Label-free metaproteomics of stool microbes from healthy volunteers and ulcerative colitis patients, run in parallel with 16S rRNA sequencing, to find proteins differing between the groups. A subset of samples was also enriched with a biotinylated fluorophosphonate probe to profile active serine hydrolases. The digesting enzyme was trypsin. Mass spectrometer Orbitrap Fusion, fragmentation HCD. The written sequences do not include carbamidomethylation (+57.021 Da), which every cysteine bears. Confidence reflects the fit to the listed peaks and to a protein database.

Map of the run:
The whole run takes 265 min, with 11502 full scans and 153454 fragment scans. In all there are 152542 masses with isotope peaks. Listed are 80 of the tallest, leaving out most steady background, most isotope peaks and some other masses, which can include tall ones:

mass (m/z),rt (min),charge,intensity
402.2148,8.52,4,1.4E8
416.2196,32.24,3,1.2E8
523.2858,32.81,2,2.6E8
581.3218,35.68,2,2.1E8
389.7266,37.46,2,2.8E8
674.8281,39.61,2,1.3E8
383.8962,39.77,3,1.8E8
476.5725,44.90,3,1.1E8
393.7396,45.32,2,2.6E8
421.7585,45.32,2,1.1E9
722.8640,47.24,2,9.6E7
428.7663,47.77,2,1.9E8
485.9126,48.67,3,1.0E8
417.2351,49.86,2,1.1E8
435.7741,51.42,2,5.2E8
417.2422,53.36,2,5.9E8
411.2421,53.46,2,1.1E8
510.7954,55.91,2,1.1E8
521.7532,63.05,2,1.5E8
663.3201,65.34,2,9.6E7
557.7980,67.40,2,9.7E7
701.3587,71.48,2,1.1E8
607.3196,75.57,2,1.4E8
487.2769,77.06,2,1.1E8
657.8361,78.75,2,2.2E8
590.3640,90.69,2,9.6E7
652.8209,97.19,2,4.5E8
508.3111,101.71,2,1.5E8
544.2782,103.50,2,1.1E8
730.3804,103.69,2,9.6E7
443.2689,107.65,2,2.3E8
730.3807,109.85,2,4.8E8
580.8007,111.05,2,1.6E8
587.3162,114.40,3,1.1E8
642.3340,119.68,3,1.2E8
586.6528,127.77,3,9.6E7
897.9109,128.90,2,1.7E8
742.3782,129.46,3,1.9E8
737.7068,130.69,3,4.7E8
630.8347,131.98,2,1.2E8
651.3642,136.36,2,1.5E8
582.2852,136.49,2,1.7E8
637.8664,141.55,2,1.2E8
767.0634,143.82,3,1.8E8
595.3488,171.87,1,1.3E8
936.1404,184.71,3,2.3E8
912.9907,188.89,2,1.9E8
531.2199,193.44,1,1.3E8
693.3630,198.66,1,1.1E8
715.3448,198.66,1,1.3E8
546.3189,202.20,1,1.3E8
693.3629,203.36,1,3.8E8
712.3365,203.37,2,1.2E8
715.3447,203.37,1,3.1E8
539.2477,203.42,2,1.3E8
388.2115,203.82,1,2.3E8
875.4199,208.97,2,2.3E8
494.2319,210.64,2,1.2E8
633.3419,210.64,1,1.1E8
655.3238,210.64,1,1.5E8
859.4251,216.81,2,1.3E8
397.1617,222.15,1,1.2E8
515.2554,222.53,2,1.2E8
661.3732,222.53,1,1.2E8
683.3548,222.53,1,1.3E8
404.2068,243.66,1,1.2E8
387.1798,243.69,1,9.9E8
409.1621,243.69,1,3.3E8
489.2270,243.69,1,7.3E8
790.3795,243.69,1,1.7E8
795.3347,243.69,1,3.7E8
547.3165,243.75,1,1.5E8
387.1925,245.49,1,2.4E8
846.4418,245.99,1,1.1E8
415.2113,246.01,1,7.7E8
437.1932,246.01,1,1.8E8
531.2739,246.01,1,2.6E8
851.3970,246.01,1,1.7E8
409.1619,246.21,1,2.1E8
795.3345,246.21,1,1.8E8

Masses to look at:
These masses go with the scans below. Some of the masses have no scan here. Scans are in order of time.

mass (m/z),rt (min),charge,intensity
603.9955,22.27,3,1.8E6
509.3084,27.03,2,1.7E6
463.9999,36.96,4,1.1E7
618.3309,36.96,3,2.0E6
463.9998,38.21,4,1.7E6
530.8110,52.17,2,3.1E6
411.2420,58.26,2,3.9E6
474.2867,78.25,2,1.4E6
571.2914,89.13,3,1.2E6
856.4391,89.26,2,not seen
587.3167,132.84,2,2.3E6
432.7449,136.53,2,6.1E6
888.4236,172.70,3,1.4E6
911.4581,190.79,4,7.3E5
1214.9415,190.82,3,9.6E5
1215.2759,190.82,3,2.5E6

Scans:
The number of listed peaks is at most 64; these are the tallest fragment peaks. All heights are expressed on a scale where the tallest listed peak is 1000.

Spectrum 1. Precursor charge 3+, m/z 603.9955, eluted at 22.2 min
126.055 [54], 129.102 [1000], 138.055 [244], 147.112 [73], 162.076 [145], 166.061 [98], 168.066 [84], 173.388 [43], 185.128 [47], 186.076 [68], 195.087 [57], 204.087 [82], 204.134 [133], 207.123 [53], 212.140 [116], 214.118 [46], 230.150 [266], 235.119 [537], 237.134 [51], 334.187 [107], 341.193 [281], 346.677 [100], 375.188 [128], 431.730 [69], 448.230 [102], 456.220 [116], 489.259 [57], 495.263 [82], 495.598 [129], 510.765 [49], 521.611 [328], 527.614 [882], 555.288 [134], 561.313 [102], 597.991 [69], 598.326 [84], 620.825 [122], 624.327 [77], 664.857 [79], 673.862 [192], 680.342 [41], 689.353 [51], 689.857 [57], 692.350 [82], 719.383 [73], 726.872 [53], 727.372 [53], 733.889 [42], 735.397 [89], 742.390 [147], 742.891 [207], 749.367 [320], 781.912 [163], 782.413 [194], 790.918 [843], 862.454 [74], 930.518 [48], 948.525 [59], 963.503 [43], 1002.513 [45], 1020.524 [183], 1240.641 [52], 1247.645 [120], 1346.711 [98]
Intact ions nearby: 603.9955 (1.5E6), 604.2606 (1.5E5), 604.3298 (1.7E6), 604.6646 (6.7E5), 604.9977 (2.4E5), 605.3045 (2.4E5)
Peaks accounted for: y1-18 (129.102), y15^3 (527.614), y15^2 (790.918), internal PH (235.119), y7 (749.367), y3 (341.193), b2 (230.150), y14^2 M+1 (742.891), y15-18^2 M+1 (782.413), y13^2 (673.862), y10 (1020.524), y15-18^2 (781.912), y14^2 (742.390), y5 (555.288), y2 (204.134), y14^3 M+1 (495.598), y7^2 (375.188), y12 (1247.645), b2-18 (212.140), y4 (456.220), internal PHV (334.187), internal PHVNI (561.313), internal PHVN (448.230), y6^2 (346.677), y13 (1346.711), b14^2 (735.397), prec-17^3 (598.326), y14^3 (495.263), y6 (692.350), y13-18^2 (664.857), y12^2 (624.327), y8 (862.454), y1 (147.112), prec-18^3 (597.991), y8^2 (431.730), b9 (948.525), internal GH (195.087), internal PH-28 (207.123), internal HV (237.134), y10^2 (510.765), b9-18 (930.518), internal VN (214.118), y10-18 (1002.513), y9 (963.503)
Assignment: TKPHVNIGTIGHVDHGK
Confidence in the match: very high

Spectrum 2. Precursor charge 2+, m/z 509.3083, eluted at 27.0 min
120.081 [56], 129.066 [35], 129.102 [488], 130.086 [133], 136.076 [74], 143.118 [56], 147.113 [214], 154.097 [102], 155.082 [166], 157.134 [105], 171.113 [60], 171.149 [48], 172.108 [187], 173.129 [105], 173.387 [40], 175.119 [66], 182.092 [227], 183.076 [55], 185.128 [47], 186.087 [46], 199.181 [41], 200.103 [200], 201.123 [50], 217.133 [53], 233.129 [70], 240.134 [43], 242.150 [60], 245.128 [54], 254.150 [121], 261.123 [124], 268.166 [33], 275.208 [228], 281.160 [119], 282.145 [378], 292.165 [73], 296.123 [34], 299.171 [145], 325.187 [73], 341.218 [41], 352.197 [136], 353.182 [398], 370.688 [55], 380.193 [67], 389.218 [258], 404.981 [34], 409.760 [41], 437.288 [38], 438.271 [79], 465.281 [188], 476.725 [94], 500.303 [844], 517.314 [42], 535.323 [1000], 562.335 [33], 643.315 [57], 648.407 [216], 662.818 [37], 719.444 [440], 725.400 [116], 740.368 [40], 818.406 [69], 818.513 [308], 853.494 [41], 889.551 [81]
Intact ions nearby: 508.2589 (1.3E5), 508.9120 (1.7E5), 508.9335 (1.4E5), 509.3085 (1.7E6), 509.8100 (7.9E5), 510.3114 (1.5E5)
Peaks accounted for: y4 (535.323), prec-18^2 (500.303), y1-18 (129.102), y6 (719.444), b4-17 (353.182), b3-17 (282.145), y7 (818.513), internal PYK (389.218), y2 (275.208), b2-18 (182.092), y5 (648.407), y1 (147.113), b2 (200.103), b5-18 (465.281), a2 (172.108), b3 (299.171), b4-18 (352.197), y1-17 (130.086), internal PY (261.123), b3-18 (281.160), b7-18 (725.400), internal AL-28 (157.134), y8 (889.551), y3 (438.271), imm(Y) (136.076), internal YK (292.165), internal PY-28 (233.129), internal AVA (242.150), internal AV (171.113), internal AV-28 (143.118), b2-17 (183.076), internal AL (185.128), y4-18 (517.314), y7^2 (409.760), b8-18 (853.494), b6-18 (562.335), y4^2 (268.166)
Assignment: QAVALPYKK
Confidence in the match: very high

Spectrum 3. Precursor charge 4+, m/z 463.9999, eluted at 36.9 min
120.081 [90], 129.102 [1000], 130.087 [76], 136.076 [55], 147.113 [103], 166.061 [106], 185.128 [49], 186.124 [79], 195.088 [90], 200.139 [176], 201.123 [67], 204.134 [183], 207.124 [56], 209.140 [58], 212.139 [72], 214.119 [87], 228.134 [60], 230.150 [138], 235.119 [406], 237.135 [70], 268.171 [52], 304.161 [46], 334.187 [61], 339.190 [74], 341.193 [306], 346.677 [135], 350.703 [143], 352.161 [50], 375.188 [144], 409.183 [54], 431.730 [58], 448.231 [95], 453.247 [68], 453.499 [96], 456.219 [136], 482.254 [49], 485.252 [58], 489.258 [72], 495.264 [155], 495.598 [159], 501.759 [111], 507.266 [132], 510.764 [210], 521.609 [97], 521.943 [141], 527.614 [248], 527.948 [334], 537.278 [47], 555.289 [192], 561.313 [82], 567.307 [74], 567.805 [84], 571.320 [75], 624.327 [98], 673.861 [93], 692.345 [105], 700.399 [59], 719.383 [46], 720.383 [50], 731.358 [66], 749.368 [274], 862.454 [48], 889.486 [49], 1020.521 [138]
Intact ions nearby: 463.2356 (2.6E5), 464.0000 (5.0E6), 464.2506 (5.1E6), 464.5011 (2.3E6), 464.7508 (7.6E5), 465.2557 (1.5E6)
Compared with scan 1, the neutral mass is about 43.01 Da heavier. The peaks in common include that scan's y8, y8^2, y10, y10^2, y12^2, y13^2, y14^3 and y15^3.
Peaks accounted for: y1-18 (129.102), internal PH (235.119), y15^3 M+1 (527.948), y3 (341.193), y7 (749.368), y15^3 (527.614), y10^2 (510.764), y5 (555.289), y2 (204.134), internal NI-28 (200.139), y14^3 M+1 (495.598), y14^3 (495.264), y7^2 (375.188), y10 (1020.521), y4 (456.219), y6^2 (346.677), b4 (507.266), y10-18^2 (501.759), y6 (692.345), y1 (147.113), y12^2 (624.327), internal PHVN (448.231), y13^2 (673.861), internal GH (195.088), internal VN (214.119), y11^2 M+1 (567.805), internal PHVNI (561.313), y2-18 (186.124), y1-17 (130.087), y11^2 (567.307), b4-18 (489.258), internal HV (237.135), y7-18 (731.358), internal PHV (334.187), internal NI (228.134), internal HV-28 (209.140), y8^2 (431.730), internal PH-28 (207.124), internal GHVD (409.183), b6 (720.383), internal HVD (352.161), y9^2 (482.254), y8 (862.454), y5-18 (537.278)
Assignment: [+43.0058]-TKPHVNIGTIGHVDHGK
Confidence in the match: moderate

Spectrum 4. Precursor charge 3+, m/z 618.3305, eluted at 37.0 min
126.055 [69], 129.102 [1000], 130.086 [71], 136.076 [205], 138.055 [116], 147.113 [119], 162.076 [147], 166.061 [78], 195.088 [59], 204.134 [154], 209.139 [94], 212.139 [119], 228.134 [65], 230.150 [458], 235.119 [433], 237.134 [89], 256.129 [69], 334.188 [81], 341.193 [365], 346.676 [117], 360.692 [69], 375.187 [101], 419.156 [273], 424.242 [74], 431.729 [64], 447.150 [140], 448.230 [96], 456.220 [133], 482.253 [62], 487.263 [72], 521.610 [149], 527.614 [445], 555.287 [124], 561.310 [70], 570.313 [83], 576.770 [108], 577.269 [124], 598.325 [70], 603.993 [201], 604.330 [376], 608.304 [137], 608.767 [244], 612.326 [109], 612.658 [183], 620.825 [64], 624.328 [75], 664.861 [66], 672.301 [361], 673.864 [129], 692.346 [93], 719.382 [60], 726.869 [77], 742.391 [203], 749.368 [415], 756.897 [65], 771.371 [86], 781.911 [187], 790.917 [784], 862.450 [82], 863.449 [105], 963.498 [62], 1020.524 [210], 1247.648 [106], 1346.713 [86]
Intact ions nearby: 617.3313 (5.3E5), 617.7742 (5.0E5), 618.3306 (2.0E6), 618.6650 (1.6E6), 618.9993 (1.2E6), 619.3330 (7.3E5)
Relative to scan 1, the neutral mass is about 43.01 Da heavier. Recurring here: scan 1's y10, y12, y12^2, y13, y13^2, y14^2, y15^2 and y15^3. Moved by the same mass, divided by the ion's charge: that scan's b14^2 to 756.897.
Peaks accounted for: y1-18 (129.102), y15^2 (790.917), y15^3 (527.614), internal PH (235.119), y7 (749.368), y3 (341.193), y10 (1020.524), y14^2 (742.391), y15-18^2 (781.911), prec-17^3 (612.658), y2 (204.134), y4 (456.220), y13^2 (673.864), y5 (555.287), y1 (147.113), y6^2 (346.676), prec-18^3 (612.326), y12 (1247.648), y7^2 (375.187), internal PHVN (448.230), internal HV-28 (209.139), y6 (692.346), internal HV (237.134), y13 (1346.713), y16^3 (570.313), y8 (862.450), internal PHV (334.188), y12^2 (624.328), b9-18^2 (487.263), y1-17 (130.086), internal PHVNI (561.310), b2-17 (256.129), b6^2 (360.692), y13-18^2 (664.861), b14^2 (756.897), internal NI (228.134), y8^2 (431.729), y9 (963.498), y9^2 (482.253), internal GH (195.088)
Assignment: [+43.0058]-TKPHVNIGTIGHVDHGK
Confidence in the match: moderate

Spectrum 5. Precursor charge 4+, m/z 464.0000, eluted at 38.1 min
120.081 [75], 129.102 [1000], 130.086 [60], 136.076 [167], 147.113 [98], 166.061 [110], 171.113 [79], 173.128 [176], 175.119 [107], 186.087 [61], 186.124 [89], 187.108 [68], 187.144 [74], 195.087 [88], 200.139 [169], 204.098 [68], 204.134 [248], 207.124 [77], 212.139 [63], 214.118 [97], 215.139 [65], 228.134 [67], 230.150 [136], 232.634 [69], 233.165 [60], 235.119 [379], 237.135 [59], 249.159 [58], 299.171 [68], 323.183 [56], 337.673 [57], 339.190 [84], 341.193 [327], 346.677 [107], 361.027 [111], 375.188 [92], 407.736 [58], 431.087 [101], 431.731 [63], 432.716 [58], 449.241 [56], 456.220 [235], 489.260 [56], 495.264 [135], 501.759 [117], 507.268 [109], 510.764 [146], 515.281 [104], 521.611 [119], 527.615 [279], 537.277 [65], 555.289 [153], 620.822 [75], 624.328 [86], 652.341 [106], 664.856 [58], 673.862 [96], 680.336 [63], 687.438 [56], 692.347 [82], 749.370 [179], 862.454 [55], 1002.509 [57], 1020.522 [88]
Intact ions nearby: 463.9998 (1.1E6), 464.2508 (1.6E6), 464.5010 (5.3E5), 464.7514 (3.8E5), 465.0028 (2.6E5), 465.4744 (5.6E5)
Compared with scan 1, this peptide measures about 43.01 Da heavier. Shared peaks include that scan's y8, y8^2, y10, y10^2, y12^2, y13^2, y14^3 and y15^3.
Peaks accounted for: y1-18 (129.102), internal PH (235.119), y3 (341.193), y15^3 (527.615), y2 (204.134), y4 (456.220), y7 (749.370), internal NI-28 (200.139), y5 (555.289), y10^2 (510.764), y14^3 (495.264), y10-18^2 (501.759), b4 (507.268), y6^2 (346.677), y1 (147.113), internal VN (214.118), y13^2 (673.862), y7^2 (375.188), y2-18 (186.124), y10 (1020.522), internal GH (195.087), y12^2 (624.328), y6 (692.347), internal IG (171.113), internal PH-28 (207.124), internal TI-28 (187.144), y2-17 (187.108), internal NI (228.134), internal TI (215.139), y5-18 (537.277), y8^2 (431.731), y1-17 (130.086), internal HV (237.135), y13-18^2 (664.856), y6-18^2 (337.673), y10-18 (1002.509), y3-18 (323.183), b4-18 (489.260), y8 (862.454)
Assignment: [+43.0058]-TKPHVNIGTIGHVDHGK
Confidence in the match: low

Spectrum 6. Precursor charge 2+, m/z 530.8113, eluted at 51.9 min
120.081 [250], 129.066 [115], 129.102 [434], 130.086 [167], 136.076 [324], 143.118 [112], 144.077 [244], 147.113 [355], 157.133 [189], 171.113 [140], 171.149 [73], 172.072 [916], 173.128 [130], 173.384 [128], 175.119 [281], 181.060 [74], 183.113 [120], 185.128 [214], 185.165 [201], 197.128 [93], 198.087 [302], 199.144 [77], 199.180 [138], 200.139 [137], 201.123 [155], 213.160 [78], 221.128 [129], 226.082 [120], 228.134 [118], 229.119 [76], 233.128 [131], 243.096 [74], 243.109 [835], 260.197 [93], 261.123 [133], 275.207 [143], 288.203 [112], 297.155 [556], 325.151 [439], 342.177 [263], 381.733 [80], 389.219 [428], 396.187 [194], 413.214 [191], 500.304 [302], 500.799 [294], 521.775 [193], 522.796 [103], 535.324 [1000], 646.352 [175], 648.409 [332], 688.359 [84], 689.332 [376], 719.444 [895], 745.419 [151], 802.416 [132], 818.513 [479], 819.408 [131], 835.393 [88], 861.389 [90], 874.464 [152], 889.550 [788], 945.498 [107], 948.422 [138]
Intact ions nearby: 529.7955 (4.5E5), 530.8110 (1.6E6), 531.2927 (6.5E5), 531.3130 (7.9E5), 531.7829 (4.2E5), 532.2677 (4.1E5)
Against scan 2, this peptide measures about 43.01 Da heavier. The peaks in common include scan 2's y1, y2, y4, y5, y6, y7 and y8. Shifted by that mass: scan 2's b2 to 243.109, b3 to 342.177.
Peaks accounted for: y4 (535.324), b1 (172.072), y6 (719.444), b2 (243.109), y8 (889.550), y7 (818.513), b3-17 (325.151), y1-18 (129.102), internal PYK (389.219), y1 (147.113), y5 (648.409), imm(Y) (136.076), b3 (342.177), a1 (144.077), internal AL (185.128), b4-17 (396.187), b4 (413.214), internal AL-28 (157.133), y1-17 (130.086), y2 (275.207), internal AV (171.113), internal PY (261.123), internal PY-28 (233.128), b2-17 (226.082), internal AV-28 (143.118)
Assignment: [+43.0058]-QAVALPYKK
Confidence in the match: high

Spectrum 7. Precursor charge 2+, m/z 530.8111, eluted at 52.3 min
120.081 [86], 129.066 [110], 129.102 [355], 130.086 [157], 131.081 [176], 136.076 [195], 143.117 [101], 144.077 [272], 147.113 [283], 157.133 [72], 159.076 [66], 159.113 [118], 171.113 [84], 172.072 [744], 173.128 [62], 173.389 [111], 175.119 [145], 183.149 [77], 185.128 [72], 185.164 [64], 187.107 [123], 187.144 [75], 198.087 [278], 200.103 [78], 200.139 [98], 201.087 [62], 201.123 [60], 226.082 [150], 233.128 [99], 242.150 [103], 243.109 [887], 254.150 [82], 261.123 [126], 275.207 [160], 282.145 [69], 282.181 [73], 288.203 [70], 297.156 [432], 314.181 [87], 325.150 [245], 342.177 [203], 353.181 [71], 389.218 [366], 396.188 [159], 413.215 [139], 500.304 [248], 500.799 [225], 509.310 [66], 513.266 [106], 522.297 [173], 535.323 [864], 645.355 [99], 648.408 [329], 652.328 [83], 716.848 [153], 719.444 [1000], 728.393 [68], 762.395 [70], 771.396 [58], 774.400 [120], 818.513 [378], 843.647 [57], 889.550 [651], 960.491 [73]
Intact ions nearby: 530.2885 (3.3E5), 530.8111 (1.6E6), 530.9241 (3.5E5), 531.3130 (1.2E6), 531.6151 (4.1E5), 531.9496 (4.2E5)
Same precursor as scan 6 and at about the same time. The peaks in common include scan 6's b4, y1, y2, y4, y5, y6, y7 and y8.
Peaks accounted for: y6 (719.444), b2 (243.109), y4 (535.323), b1 (172.072), y8 (889.550), y7 (818.513), internal PYK (389.218), y1-18 (129.102), y5 (648.408), y1 (147.113), a1 (144.077), b3-17 (325.150), b3 (342.177), imm(Y) (136.076), prec-17^2 (522.297), y2 (275.207), b4-17 (396.188), y1-17 (130.086), b2-17 (226.082), b4 (413.215), internal PY (261.123), internal AVA (242.150), internal AV-28 (143.117), internal PY-28 (233.128), a3 (314.181), internal AV (171.113), internal ALP (282.181), internal AL-28 (157.133), internal AL (185.128)
Assignment: [+43.0058]-QAVALPYKK
Confidence in the match: high

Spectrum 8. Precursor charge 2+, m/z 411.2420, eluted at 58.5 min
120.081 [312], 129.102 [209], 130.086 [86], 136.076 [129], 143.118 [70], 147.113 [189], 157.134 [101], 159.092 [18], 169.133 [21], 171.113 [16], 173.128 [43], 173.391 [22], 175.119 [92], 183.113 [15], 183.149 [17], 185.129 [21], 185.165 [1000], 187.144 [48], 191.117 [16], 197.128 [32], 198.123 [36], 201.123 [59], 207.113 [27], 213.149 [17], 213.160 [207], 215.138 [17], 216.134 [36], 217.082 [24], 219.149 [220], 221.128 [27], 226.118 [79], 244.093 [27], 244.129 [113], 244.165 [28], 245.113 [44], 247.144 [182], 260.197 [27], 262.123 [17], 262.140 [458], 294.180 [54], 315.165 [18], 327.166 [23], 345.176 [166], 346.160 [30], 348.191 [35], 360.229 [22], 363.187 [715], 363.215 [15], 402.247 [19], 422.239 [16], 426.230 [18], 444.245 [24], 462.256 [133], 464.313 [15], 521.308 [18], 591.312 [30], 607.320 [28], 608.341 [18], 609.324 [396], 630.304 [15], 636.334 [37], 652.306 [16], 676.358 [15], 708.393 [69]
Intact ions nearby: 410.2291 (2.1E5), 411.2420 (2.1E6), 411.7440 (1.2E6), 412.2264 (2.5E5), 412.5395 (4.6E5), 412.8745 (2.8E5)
Peaks accounted for: a2 (185.165), y3 (363.187), y2 (262.140), y5 (609.324), imm(F) (120.081), internal VF-28 (219.149), y1-18 (129.102), b2 (213.160), y1 (147.113), internal VF (247.144), y3-18 (345.176), y4 (462.256), y2-18 (244.129), y1-17 (130.086), y6 (708.393), internal VT (201.123), y2-17 (245.113), internal VT-28 (173.128), internal FVT (348.191), y5-18 (591.312), y3-17 (346.160), internal TD (217.082), y4-18 (444.245), b3 (360.229), internal VT-18 (183.113)
Assignment: LVFVTDK
Confidence in the match: very high

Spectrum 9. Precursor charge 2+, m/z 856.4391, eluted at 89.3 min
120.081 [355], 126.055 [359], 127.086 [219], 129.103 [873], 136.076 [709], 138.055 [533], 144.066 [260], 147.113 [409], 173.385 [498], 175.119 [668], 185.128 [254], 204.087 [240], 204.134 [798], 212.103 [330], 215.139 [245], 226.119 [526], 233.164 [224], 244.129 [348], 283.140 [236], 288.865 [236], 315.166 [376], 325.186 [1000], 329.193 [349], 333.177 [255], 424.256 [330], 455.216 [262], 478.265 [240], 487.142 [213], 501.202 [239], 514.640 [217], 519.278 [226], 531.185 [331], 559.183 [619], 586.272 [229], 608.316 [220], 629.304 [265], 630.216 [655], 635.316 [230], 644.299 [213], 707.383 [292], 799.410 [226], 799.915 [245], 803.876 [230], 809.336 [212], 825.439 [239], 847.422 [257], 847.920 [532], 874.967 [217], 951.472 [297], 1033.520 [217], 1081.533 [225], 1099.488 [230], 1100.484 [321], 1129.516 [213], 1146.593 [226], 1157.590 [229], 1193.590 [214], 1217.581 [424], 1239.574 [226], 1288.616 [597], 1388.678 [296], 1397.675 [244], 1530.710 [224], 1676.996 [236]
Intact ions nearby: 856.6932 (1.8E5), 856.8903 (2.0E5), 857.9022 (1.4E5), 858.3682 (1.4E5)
Peaks accounted for: b3 (325.186), y1-18 (129.103), y2 (204.134), y12 (1288.616), prec-17^2 (847.920), y11 (1217.581), y1 (147.113), imm(F) (120.081), b4 (424.256), b2 (212.103), y9 (951.472), prec-18^2 (847.422), y15^2 M+1 (799.915), b5-17 (478.265), y5 (519.278), y15^2 (799.410), b11 (1193.590)
Assignment: NPIVAHEFLGDSLDGK
Confidence in the match: very high

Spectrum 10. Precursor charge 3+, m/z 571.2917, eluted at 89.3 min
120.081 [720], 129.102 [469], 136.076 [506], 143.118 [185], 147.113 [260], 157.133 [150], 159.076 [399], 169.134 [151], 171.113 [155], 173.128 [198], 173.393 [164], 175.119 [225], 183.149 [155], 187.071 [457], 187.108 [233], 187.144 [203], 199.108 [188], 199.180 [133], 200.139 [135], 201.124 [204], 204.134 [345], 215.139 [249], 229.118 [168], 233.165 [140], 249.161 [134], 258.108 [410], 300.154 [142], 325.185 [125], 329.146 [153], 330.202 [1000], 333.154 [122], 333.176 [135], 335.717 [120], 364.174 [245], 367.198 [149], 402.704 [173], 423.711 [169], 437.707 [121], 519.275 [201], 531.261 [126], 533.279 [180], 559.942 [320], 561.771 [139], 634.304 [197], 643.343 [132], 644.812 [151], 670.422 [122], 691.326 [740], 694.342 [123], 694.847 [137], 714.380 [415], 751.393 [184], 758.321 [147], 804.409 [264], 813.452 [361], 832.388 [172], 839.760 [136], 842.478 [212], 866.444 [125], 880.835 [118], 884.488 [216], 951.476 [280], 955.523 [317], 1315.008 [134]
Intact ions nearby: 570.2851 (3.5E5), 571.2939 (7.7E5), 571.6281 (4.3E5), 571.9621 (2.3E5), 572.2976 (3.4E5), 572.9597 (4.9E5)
The same neutral mass as scan 9, in a different charge state and at about the same time. Shared peaks include that scan's b3, y1, y2, y5 and y9.
Peaks accounted for: y7 (691.326), imm(F) (120.081), y1-18 (129.102), y2 (204.134), y9 (951.476), y8 (804.409), y1 (147.113), y2-17 (187.108), y5 (519.275), y6 (634.304), y15^3 (533.279), y8^2 (402.704), y12^2 (644.812), y13^2 M+1 (694.847), b3 (325.185), y13^2 (694.342)
Assignment: NPIVAHEFLGDSLDGK
Confidence in the match: very high

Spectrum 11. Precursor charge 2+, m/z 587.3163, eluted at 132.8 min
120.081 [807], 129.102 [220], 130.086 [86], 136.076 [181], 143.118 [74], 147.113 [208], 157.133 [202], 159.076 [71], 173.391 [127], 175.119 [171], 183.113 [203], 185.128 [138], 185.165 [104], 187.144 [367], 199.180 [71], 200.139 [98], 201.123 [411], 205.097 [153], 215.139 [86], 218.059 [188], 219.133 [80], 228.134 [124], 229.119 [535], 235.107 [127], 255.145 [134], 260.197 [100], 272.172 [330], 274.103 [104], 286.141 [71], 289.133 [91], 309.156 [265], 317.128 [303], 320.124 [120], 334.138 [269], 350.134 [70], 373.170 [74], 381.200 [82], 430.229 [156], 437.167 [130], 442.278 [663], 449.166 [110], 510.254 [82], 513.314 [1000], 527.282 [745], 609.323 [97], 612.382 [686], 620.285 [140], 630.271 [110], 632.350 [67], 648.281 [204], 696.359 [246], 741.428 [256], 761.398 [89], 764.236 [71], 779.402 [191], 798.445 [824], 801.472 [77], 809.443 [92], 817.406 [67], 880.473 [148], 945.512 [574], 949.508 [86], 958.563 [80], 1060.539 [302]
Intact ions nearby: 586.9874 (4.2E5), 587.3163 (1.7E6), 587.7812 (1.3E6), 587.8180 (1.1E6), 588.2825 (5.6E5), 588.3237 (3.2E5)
Peaks accounted for: y5 (513.314), y8 (798.445), imm(F) (120.081), y6 (612.382), y4 (442.278), y9 (945.512), b2 (229.119), a2 (201.123), y2 (272.172), y10 (1060.539), internal FGE (334.138), y7 (741.428), y1 (175.119), internal FG (205.097), y2-17 (255.145), internal VAG (228.134), internal DFG (320.124), internal DFGE (449.166), internal GEV (286.141)
Assignment: LDFGEVAGLPR
Confidence in the match: very high

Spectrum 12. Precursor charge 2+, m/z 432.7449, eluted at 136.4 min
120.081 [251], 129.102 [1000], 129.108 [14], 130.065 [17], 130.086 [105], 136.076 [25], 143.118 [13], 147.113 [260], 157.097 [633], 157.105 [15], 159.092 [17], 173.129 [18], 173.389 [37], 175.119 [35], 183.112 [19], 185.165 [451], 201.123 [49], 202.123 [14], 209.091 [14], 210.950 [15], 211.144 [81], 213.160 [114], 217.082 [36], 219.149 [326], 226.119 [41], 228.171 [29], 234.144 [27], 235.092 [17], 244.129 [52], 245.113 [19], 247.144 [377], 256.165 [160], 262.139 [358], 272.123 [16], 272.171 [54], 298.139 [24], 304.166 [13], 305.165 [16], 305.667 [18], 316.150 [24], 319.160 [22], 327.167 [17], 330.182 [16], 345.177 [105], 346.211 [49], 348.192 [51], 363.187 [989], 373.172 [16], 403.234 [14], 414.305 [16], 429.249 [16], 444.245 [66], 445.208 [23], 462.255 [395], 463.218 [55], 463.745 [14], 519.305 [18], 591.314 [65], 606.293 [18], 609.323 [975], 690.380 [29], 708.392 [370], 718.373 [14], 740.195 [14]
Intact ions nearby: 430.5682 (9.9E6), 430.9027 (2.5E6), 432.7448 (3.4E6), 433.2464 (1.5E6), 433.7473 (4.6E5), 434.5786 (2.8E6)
Against scan 8, the neutral mass is about 43.01 Da heavier. The peaks in common include that scan's y1, y2, y3, y4, y5 and y6. Shifted by that mass: that scan's b2 to 256.165, b3 to 403.234.
Peaks accounted for: a1 (129.102), y3 (363.187), y5 (609.323), b1 (157.097), y4 (462.255), internal VF (247.144), y6 (708.392), y2 (262.139), internal VF-28 (219.149), y1 (147.113), imm(F) (120.081), b2 (256.165), y1-17 (130.086), y3-18 (345.177), y4-18 (444.245), y5-18 (591.314), internal FVTD (463.218), y2-18 (244.129), internal FVT (348.192), internal VFV (346.211), internal VT (201.123), internal TD (217.082), a2 (228.171), y6-18 (690.380), internal VTD (316.150), internal VTD-18 (298.139), internal VT-18 (183.112), y2-17 (245.113), internal VT-28 (173.129), y5^2 (305.165), internal FVT-18 (330.182), b6 (718.373), b3 (403.234)
Assignment: [+43.0058]-LVFVTDK
Confidence in the match: high

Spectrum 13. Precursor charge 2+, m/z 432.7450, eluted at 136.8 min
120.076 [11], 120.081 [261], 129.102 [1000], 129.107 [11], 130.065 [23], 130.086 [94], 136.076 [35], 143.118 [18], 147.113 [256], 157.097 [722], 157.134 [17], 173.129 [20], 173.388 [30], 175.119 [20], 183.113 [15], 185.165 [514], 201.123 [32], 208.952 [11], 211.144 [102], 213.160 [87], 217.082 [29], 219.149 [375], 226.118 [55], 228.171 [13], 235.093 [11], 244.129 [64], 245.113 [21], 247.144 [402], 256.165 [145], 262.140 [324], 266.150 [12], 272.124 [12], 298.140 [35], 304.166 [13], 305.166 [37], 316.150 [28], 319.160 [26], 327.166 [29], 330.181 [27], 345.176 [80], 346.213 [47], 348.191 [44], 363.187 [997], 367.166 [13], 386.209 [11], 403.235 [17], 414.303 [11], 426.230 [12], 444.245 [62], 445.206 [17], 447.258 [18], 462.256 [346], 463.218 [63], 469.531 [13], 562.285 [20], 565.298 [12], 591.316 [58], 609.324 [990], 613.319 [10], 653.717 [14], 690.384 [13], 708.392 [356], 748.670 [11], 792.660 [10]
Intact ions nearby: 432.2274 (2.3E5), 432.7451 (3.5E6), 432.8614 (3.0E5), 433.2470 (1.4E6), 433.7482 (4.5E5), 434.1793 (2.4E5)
The same precursor as scan 12 and at about the same time. Recurring here: scan 12's b3, y1, y2, y3, y4, y5, y5^2 and y6.
Peaks accounted for: a1 (129.102), y3 (363.187), y5 (609.324), b1 (157.097), internal VF (247.144), internal VF-28 (219.149), y6 (708.392), y4 (462.256), y2 (262.140), imm(F) (120.081), y1 (147.113), b2 (256.165), y1-17 (130.086), y3-18 (345.176), y2-18 (244.129), internal FVTD (463.218), y4-18 (444.245), y5-18 (591.316), internal VFV (346.213), internal FVT (348.191), y5^2 (305.166), internal VTD-18 (298.140), internal VT (201.123), internal TD (217.082), internal VTD (316.150), internal FVT-18 (330.181), y2-17 (245.113), internal VT-28 (173.129), internal VFVT (447.258), b3 (403.235), internal VT-18 (183.113), a2 (228.171), y6-18 (690.384)
Assignment: [+43.0058]-LVFVTDK
Confidence in the match: high

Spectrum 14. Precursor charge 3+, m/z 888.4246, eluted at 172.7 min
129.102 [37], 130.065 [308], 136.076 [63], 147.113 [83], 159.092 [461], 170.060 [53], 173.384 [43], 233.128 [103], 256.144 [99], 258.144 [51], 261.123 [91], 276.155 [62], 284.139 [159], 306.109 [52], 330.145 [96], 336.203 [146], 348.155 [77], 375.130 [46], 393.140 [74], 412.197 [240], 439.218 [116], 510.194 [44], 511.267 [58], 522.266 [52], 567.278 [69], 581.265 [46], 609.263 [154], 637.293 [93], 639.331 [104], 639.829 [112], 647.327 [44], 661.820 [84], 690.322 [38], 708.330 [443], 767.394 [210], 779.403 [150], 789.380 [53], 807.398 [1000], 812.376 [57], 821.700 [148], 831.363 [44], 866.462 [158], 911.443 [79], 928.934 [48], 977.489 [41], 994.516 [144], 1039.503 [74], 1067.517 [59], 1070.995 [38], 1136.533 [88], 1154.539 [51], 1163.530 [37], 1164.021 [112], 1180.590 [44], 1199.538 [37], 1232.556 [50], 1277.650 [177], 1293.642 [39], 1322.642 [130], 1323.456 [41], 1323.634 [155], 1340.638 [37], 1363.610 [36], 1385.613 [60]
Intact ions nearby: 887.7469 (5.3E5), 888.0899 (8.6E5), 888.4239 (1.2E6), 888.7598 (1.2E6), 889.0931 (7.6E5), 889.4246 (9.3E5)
Peaks accounted for: none
Assignment: unassigned

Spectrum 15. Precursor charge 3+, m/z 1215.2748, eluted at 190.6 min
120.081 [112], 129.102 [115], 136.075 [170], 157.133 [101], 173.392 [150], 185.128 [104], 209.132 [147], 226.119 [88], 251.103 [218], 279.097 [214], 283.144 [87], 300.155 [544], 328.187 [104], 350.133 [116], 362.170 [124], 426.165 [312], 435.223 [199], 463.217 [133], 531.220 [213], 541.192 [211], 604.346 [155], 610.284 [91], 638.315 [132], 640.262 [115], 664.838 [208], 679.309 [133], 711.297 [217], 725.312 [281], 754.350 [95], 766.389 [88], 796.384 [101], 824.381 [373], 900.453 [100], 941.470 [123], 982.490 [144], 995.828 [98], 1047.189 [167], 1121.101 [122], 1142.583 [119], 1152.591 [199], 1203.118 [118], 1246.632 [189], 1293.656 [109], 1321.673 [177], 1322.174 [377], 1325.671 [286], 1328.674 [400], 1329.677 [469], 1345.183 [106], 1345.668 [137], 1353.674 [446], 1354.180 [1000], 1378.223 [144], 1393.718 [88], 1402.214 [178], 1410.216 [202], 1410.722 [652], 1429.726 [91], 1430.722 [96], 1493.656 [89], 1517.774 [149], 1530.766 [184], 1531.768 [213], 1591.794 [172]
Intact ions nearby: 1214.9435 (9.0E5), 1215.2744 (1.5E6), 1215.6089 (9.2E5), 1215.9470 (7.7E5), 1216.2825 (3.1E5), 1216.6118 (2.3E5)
Peaks accounted for: y27^2 (1354.180), y28^2 (1410.722), b3 (300.155), y12 (1329.677), y27-64^2 (1322.174), b7 (824.381), internal DYF (426.165), y26^2 (1325.671), b6 (725.312), internal DY-28 (251.103), internal DY (279.097), y14 (1531.768), internal DYFD (541.192), y22^2 (1152.591), a4 (435.223), y24^2 (1246.632), y28-17^2 (1402.214), imm(Y) (136.075), y6 (604.346), y30^2 (1517.774), y18^2 (982.490), y27-17^2 (1345.668), b4 (463.217), y23^2 (1203.118), y1-18 (129.102), imm(F) (120.081), y27-18^2 (1345.183), b2 (185.128), internal DVI (328.187), a2 (157.133), y13 (1430.722), b5 (610.284), y14^2 (766.389)
Assignment: LADYFDVIGGTSTGGLLTAM[+15.9949]ITTPN[+0.9840]ENNRPFAAAK
Confidence in the match: very low
Could also be: LADYFDVIGGTSTGGLLTAM[+15.9949]ITTPNENN[+0.9840]RPFAAAK, very low; LADYFDVIGGTSTGGLLTAM[+15.9949]ITTPNEN[+0.9840]NRPFAAAK, very low
Same sequence; the site is what is uncertain.

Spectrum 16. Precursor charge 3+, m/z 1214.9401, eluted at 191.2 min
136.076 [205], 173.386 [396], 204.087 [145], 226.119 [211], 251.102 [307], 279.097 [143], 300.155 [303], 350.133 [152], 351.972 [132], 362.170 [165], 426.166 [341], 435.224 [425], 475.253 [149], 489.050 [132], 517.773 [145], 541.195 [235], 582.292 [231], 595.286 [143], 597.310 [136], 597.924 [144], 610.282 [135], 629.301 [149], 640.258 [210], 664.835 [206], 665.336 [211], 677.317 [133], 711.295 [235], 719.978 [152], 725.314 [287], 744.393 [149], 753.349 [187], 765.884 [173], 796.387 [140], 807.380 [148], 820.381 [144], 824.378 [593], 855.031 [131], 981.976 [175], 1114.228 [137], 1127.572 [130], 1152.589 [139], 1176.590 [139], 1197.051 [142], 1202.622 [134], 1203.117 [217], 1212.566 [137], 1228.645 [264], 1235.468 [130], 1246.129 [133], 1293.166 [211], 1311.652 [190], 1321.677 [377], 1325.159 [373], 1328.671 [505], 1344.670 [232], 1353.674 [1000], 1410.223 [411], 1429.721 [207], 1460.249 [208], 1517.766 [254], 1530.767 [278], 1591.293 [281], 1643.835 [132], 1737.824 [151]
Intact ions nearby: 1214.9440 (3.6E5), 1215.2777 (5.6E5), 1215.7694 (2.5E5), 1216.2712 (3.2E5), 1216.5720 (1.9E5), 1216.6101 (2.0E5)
Peaks accounted for: y27^2 (1353.674), b7 (824.378), y12 (1328.671), y28^2 (1410.223), y27-64^2 (1321.677), y26^2 (1325.159), internal DYF (426.166), b3 (300.155), b6 (725.314), y14 (1530.767), internal DYFD (541.195), y27-18^2 (1344.670), a5 (582.292), y23^2 M+1 (1203.117), y12^2 M+1 (665.336), y26-64^2 (1293.166), y13 (1429.721), y12^2 (664.835), imm(Y) (136.076), y12-17 (1311.652), y18^2 (981.976), y14^2 (765.884), internal FDV (362.170), internal ADY (350.133), internal FDVI (475.253), a7 (796.387), b5 (610.282), y23^2 (1202.622), y24^2 (1246.129), y15 (1643.835)
Assignment: LADYFDVIGGTSTGGLLTAM[+15.9949]ITTPNENNRPFAAAK
Confidence in the match: high

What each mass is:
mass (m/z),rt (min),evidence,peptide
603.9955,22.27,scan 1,TKPHVNIGTIGHVDHGK
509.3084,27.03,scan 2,QAVALPYKK
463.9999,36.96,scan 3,[+43.0058]-TKPHVNIGTIGHVDHGK (uncertain)
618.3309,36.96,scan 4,[+43.0058]-TKPHVNIGTIGHVDHGK (uncertain)
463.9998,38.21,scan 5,[+43.0058]-TKPHVNIGTIGHVDHGK (uncertain)
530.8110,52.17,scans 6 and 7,[+43.0058]-QAVALPYKK
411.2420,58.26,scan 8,LVFVTDK
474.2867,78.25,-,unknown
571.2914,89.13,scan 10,NPIVAHEFLGDSLDGK
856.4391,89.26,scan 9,NPIVAHEFLGDSLDGK
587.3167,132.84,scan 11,LDFGEVAGLPR
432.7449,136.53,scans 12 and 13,[+43.0058]-LVFVTDK
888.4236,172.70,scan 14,unknown
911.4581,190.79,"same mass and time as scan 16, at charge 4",LADYFDVIGGTSTGGLLTAM[+15.9949]ITTPNENNRPFAAAK
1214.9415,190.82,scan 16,LADYFDVIGGTSTGGLLTAM[+15.9949]ITTPNENNRPFAAAK
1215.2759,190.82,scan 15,LADYFDVIGGTSTGGLLTAM[+15.9949]ITTPN[+0.9840]ENNRPFAAAK (only a guess)